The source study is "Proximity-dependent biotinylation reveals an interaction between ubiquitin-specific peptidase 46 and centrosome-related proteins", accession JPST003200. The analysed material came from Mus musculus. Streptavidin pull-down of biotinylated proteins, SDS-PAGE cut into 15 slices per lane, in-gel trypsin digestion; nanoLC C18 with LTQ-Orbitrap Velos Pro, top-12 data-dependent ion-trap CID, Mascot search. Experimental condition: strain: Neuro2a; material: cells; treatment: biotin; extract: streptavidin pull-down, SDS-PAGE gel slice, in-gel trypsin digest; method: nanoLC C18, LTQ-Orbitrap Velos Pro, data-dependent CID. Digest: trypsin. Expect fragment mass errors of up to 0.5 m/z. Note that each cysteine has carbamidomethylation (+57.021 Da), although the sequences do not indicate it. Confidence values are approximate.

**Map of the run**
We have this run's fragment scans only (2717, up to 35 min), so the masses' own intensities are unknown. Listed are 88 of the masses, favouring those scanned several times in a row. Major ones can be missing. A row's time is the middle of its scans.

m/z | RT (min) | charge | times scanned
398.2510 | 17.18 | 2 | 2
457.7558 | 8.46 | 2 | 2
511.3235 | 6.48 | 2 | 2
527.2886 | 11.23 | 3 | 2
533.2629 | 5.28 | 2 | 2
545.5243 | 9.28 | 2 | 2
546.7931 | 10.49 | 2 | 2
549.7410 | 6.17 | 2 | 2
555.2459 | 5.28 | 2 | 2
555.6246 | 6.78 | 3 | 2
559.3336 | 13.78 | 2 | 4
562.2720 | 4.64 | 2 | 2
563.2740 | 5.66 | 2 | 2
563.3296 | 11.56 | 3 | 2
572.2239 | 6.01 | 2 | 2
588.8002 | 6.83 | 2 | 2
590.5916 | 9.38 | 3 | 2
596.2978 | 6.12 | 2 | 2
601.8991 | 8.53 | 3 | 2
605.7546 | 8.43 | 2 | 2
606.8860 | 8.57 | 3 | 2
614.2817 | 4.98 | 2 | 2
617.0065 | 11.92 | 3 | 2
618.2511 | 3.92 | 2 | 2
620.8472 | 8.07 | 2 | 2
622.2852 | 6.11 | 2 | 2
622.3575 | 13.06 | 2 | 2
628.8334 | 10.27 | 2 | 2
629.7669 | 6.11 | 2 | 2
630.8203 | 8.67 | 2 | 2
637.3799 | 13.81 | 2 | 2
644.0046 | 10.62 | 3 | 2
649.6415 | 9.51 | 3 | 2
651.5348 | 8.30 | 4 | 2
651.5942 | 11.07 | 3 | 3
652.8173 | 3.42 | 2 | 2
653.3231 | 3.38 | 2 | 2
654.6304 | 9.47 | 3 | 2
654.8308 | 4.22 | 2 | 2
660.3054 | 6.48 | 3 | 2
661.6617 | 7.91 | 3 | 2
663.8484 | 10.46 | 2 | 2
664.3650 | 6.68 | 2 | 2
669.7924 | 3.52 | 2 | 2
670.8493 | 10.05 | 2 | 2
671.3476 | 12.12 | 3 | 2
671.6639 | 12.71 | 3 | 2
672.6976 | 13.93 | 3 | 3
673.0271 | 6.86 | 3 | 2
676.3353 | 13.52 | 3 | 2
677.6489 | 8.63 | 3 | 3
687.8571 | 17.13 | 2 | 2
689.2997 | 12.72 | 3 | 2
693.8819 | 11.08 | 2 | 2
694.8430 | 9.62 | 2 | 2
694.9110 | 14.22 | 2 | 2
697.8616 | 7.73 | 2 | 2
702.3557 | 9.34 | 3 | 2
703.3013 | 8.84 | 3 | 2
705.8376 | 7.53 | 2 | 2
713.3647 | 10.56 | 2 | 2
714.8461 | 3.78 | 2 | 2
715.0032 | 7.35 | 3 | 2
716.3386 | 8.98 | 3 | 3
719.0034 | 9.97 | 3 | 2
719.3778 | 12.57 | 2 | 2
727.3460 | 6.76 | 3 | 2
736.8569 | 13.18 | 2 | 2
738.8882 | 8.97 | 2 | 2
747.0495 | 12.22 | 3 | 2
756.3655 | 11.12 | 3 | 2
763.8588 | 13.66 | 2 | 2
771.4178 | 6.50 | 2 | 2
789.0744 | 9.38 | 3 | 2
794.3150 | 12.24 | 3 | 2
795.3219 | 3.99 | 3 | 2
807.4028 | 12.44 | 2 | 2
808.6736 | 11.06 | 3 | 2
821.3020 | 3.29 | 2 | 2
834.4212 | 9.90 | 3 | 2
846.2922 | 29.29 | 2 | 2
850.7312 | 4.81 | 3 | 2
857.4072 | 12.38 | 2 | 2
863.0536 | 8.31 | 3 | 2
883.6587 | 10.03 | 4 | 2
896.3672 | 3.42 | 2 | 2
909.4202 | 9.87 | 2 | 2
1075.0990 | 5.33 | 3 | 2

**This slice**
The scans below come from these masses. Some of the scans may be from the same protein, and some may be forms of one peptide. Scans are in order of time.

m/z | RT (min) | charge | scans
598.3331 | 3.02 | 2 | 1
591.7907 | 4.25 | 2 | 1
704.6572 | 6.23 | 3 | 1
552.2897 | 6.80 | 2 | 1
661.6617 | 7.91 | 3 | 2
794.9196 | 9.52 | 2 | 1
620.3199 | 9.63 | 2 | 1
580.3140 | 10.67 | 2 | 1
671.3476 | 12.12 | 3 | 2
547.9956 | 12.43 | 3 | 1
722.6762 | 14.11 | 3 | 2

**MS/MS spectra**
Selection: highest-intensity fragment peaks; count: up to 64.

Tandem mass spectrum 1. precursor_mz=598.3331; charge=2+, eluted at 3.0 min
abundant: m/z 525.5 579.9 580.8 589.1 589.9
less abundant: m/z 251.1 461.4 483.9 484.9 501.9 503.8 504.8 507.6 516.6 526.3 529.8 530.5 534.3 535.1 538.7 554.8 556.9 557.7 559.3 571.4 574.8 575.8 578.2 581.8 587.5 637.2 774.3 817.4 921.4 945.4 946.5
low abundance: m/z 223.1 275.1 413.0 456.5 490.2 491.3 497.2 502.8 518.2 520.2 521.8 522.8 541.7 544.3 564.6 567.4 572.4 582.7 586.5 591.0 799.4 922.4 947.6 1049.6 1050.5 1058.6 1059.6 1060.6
Plausible peptides:
- HLKEEHFKK | 0.99
From: 3-oxoacyl-[acyl-carrier-protein] reductase (Cbr4, Q91VT4)
Matched peaks:
  223.1 a2
  251.1 b2
  275.1 y2
  461.4 b7^2
  490.2 b4-H2O
  525.5 b8^2
  529.8 y8^2
  559.3 y4
  589.1 precursor-H2O^2
  637.2 b5
  774.3 b6
  799.4 y6-H2O
  817.4 y6
  921.4 b7
  922.4 b7 13C
  945.4 y7
  946.5 y7 13C
  1049.6 b8
  1058.6 y8

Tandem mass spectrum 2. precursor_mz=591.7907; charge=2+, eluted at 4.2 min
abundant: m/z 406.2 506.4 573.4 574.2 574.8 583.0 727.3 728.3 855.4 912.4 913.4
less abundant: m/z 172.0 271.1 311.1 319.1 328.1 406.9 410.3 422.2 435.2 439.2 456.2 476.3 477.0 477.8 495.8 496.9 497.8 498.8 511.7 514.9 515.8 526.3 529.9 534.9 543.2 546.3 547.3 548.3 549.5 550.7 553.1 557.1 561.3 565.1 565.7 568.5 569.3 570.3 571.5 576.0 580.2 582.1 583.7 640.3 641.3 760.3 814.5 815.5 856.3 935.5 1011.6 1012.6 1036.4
Plausible peptides:
- GNVGQSAYSATK | 0.99
From: 3-oxoacyl-[acyl-carrier-protein] reductase (Cbr4, Q91VT4)
Matched peaks:
  172.0 b2
  271.1 b3
  311.1 b4-NH3
  319.1 y3
  328.1 b4
  406.2 y4
  439.2 b5-NH3
  456.2 b5
  506.4 y10^2
  526.3 b6-NH3
  543.2 b6
  569.3 y5
  570.3 y5 13C
  583.0 precursor-H2O^2
  640.3 y6
  641.3 y6 13C
  727.3 y7
  728.3 y7 13C
  760.3 b8-NH3
  855.4 y8
  856.3 y8 13C
  912.4 y9
  913.4 y9 13C
  935.5 b10
  1011.6 y10
  1012.6 y10 13C
  1036.4 b11

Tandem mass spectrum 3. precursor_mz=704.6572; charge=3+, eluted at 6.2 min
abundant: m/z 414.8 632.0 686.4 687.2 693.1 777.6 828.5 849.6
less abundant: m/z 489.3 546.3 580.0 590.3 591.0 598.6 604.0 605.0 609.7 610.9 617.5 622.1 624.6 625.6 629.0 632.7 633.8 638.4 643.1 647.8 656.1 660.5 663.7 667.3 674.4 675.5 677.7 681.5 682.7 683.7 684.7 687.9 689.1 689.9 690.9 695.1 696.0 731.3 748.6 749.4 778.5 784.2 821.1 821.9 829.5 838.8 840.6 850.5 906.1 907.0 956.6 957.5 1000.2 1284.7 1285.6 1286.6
Plausible peptides:
- LSTLGSGGESGGDGSPGGAGATAAR, carrying a sodium ion in place of a proton (+21.982 Da) at an undetermined site | 0.90
From: Membrane-associated progesterone receptor component 2 (Pgrmc2, Q80UU9)
Matched peaks:
  414.8 y10^2
  489.3 y5
  546.3 y6
  590.3 b14-H2O^2
  617.5 y7
  643.1 b15^2
  674.4 y8
  731.3 y9
  748.6 b18^2 or y18^2
  777.6 y19^2
  784.2 b19^2 or b9-H2O
  821.1 y20^2
  828.5 y10
  829.5 y10 13C
  838.8 b21-H2O^2
  849.6 y21^2
  906.1 y22^2
  956.6 y23^2
  1000.2 y24^2
  1284.7 b15
  1285.6 b15 13C

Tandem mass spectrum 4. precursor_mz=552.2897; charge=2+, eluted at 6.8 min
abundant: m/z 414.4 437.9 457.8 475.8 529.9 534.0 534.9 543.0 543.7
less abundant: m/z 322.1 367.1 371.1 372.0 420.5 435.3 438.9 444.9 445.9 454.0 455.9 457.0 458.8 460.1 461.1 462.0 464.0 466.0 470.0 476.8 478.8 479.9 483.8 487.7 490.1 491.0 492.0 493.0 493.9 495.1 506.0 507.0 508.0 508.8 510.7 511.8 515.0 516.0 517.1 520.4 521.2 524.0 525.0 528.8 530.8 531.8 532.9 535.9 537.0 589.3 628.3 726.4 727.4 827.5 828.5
Plausible peptides:
- FETHLETVK | 0.95
From: HAUS augmin-like complex subunit 2 (Haus2, Q9CQS9)
Matched peaks:
  414.4 y7^2
  543.0 precursor-H2O^2
  589.3 y5
  628.3 b5
  726.4 y6
  827.5 y7
  828.5 y7 13C

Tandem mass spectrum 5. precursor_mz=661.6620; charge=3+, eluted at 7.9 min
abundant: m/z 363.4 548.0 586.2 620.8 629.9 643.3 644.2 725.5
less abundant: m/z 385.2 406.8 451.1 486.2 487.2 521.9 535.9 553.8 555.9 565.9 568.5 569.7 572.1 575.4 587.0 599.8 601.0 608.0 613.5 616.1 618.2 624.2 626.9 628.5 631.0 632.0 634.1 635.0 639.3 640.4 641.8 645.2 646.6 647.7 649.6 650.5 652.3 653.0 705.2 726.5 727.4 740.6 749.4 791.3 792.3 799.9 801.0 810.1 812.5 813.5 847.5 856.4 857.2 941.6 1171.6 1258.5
Plausible peptides:
- RGLCSGPGAGEESPAATLPR | 0.99
From: Membrane-associated progesterone receptor component 2 (Pgrmc2, Q80UU9)
Matched peaks:
  363.4 y7^2
  385.2 y3
  406.8 y8^2
  486.2 y4
  521.9 b11^2
  535.9 y10^2
  586.2 b12^2
  599.8 y12^2
  620.8 b13-H2O^2
  628.5 y13^2 or y6
  629.9 b13^2
  725.5 y7
  726.5 y7 13C
  799.9 b17^2
  812.5 y8
  847.5 b18-H2O^2
  856.4 b9 or b18^2
  941.6 y9
  1171.6 b12
  1258.5 b13

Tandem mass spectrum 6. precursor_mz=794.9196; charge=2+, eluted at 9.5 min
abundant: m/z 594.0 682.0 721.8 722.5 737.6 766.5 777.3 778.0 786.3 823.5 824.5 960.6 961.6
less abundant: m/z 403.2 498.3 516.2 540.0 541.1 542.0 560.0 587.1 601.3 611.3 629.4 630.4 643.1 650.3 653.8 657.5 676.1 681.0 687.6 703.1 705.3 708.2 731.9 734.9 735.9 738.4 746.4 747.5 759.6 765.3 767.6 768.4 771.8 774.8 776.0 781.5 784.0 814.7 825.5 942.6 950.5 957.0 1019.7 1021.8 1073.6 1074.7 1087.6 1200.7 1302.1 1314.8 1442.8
Plausible peptides:
- DTADLIHPSHLIEK | 0.99
From: HAUS augmin-like complex subunit 2 (Haus2, Q9CQS9)
Matched peaks:
  403.2 b4
  498.3 b5-H2O
  516.2 b5
  594.0 y10^2
  601.3 a6
  611.3 b6-H2O
  629.4 b6
  630.4 b6 13C
  737.6 y13^2
  766.5 b7
  767.6 b7 13C
  786.3 precursor-H2O^2
  823.5 y7
  824.5 y7 13C
  950.5 b9
  960.6 y8
  961.6 y8 13C
  1073.6 y9
  1074.7 y9 13C
  1087.6 b10
  1200.7 b11
  1442.8 b13

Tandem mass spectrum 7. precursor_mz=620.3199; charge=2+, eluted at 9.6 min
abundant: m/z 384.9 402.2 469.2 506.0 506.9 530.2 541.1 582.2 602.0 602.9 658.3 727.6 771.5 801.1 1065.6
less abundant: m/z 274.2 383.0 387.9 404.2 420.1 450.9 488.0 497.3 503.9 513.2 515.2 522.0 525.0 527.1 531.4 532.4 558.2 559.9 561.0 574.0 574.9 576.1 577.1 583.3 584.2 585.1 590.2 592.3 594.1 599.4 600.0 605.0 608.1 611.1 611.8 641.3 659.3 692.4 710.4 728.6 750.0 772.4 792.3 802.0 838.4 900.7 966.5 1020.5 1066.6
Plausible peptides:
- [Gln->pyro-Glu]-QVEELQQQVR | 0.99
From: Polyamine-modulated factor 1 (Pmf1, Q9CPV5)
Matched peaks:
  274.2 y2
  402.2 y3
  450.9 y7^2
  469.2 b4
  530.2 y4
  531.4 y4 13C
  582.2 b5
  583.3 b5 13C
  641.3 y5-NH3
  658.3 y5
  659.3 y5 13C
  710.4 b6
  771.5 y6
  772.4 y6 13C
  838.4 b7
  966.5 b8
  1065.6 b9
  1066.6 b9 13C

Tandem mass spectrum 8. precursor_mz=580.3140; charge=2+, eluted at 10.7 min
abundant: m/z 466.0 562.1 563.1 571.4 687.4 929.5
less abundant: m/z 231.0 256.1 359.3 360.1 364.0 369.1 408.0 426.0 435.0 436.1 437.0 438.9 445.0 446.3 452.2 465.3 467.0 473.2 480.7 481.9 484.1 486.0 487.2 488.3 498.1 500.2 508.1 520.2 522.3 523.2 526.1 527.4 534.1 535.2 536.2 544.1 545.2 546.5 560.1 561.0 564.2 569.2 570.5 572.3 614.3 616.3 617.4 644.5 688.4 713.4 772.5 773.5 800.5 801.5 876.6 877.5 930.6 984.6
Plausible peptides:
- TEELAENILK | 0.99
From: HAUS augmin-like complex subunit 2 (Haus2, Q9CQS9)
Matched peaks:
  231.0 b2
  360.1 b3
  465.3 y8^2
  473.2 b4
  526.1 b5-H2O
  571.4 precursor-H2O^2
  616.3 y5
  617.4 y5 13C
  687.4 y6
  688.4 y6 13C
  800.5 y7
  801.5 y7 13C
  929.5 y8
  930.6 y8 13C

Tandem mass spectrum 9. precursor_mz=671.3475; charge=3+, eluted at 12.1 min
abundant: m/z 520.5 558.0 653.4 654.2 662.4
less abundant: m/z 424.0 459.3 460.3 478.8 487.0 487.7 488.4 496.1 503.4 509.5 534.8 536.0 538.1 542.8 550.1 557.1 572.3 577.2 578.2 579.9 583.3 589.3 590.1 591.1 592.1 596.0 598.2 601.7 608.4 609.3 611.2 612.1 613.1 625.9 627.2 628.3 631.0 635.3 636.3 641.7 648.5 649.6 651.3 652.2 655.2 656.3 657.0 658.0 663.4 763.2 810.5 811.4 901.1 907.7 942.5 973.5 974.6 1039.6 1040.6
Plausible peptides:
- KNGNGGPGPYVGQAGTATLPR | 0.50
From: Catenin delta-1 (Ctnnd1, P30999), if the peptide is right
Matched peaks:
  536.0 y11^2
  550.1 b12^2
  557.1 y5
  649.6 b14^2
  942.5 y20^2 or b10

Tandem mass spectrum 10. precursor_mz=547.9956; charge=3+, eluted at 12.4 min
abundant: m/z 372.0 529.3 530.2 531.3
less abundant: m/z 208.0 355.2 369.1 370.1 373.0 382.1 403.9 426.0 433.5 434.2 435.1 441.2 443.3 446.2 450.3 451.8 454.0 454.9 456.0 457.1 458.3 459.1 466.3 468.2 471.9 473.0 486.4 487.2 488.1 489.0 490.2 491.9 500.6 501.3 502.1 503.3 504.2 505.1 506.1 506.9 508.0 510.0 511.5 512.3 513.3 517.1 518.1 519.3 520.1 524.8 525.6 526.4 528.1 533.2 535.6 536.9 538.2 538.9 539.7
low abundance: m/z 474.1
Plausible peptides: no peptide assigned

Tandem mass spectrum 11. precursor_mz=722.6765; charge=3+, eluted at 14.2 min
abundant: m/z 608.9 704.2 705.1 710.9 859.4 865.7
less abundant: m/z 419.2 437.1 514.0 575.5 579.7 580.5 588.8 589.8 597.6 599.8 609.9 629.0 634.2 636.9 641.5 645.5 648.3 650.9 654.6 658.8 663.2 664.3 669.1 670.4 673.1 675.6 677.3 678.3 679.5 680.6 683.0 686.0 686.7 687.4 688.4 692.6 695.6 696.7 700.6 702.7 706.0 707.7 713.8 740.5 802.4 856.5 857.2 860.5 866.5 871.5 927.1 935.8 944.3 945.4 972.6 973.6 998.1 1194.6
Plausible peptides: no reliable match

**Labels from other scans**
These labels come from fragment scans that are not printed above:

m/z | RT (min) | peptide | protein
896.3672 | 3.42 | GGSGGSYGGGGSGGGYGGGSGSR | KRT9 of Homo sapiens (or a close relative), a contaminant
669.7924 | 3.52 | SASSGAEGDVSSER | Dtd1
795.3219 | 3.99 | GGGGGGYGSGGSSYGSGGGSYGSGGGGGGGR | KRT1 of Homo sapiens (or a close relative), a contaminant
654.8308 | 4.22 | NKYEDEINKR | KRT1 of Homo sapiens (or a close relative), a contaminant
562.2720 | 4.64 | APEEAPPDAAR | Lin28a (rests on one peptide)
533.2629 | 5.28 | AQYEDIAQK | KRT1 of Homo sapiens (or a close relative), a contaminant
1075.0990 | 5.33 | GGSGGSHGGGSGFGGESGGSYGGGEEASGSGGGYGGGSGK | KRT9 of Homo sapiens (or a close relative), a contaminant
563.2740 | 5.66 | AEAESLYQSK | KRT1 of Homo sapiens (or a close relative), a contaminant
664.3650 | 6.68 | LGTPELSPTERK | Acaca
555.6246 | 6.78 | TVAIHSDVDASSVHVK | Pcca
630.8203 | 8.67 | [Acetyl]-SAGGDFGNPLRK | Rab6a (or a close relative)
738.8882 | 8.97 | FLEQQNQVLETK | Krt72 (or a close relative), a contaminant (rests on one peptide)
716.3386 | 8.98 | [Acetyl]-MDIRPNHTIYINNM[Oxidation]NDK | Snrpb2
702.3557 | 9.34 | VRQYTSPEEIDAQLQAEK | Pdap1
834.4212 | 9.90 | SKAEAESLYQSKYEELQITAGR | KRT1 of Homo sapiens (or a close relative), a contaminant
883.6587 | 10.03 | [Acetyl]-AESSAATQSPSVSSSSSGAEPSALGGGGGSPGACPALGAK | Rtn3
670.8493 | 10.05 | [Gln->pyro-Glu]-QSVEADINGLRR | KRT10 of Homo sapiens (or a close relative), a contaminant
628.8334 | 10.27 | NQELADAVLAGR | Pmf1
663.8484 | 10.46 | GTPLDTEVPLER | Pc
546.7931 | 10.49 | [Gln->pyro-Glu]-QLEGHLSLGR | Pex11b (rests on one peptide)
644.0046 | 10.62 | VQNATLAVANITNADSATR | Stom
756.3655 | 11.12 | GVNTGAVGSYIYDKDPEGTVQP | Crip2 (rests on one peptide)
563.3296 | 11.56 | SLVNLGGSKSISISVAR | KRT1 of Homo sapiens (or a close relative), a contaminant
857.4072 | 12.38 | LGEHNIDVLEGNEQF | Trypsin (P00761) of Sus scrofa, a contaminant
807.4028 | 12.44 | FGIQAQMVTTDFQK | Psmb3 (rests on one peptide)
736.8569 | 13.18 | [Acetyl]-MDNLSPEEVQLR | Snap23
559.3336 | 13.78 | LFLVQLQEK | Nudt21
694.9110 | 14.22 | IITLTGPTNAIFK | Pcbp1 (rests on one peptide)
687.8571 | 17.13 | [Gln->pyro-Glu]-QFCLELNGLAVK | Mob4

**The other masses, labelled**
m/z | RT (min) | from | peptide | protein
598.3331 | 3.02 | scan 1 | HLKEEHFKK | Cbr4
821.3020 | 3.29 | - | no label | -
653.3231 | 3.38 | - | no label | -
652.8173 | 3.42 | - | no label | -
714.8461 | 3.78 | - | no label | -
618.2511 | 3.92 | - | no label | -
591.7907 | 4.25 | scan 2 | GNVGQSAYSATK | Cbr4
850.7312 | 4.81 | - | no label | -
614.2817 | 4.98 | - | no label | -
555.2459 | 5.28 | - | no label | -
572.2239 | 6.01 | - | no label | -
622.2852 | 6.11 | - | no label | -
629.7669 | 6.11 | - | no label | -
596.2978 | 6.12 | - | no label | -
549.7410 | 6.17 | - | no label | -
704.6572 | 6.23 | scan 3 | LSTLGSGGESGGDGSPGGAGATAAR with a sodium ion in place of a proton (+21.982 Da); the site is not settled | Pgrmc2
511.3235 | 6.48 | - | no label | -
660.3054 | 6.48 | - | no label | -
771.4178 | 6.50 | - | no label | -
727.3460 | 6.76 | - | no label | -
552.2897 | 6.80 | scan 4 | FETHLETVK | Haus2
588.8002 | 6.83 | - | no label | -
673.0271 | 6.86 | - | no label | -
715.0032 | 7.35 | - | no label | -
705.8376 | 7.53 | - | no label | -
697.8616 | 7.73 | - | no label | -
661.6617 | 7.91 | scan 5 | RGLCSGPGAGEESPAATLPR | Pgrmc2
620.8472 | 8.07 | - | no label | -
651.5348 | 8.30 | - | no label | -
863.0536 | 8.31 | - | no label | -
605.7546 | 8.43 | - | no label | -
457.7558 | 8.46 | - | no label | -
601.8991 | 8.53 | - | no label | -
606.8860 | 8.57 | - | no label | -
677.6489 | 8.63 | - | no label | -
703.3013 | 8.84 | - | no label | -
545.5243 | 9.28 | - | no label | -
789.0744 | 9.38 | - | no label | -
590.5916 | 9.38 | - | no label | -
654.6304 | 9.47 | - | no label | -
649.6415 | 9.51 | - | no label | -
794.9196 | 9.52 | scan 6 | DTADLIHPSHLIEK | Haus2
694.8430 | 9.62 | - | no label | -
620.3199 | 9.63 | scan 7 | [Gln->pyro-Glu]-QVEELQQQVR | Pmf1
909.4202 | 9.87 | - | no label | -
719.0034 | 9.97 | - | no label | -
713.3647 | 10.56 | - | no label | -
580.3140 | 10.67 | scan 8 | TEELAENILK | Haus2
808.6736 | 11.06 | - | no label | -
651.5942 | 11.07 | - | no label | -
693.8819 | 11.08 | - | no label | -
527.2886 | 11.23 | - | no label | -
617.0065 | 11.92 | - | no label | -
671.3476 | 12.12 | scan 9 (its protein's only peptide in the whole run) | KNGNGGPGPYVGQAGTATLPR (only a guess) | Ctnnd1, if the peptide is right (rests on one peptide)
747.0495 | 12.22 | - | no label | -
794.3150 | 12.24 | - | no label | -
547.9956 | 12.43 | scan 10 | no label | -
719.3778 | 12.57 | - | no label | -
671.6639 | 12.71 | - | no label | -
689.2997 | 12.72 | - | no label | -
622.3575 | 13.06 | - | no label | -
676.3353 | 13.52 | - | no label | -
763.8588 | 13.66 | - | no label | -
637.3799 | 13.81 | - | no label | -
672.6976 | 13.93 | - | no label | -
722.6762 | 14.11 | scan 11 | no label | -
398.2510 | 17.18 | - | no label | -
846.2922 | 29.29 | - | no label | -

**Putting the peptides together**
- Scans 1 and 2: 2 peptides of 3-oxoacyl-[acyl-carrier-protein] reductase (Cbr4, Q91VT4). These scans cover residues 140-151 and 187-195 of its 236 residues.
- Scans 3 and 5: 2 peptides of Membrane-associated progesterone receptor component 2 (Pgrmc2, Q80UU9). These scans cover residues 10-34 and 72-91 of its 217 residues.
- Scans 4, 6 and 8: 3 peptides of HAUS augmin-like complex subunit 2 (Haus2, Q9CQS9). These scans cover residues 75-88, 146-154 and 180-189 of its 234 residues.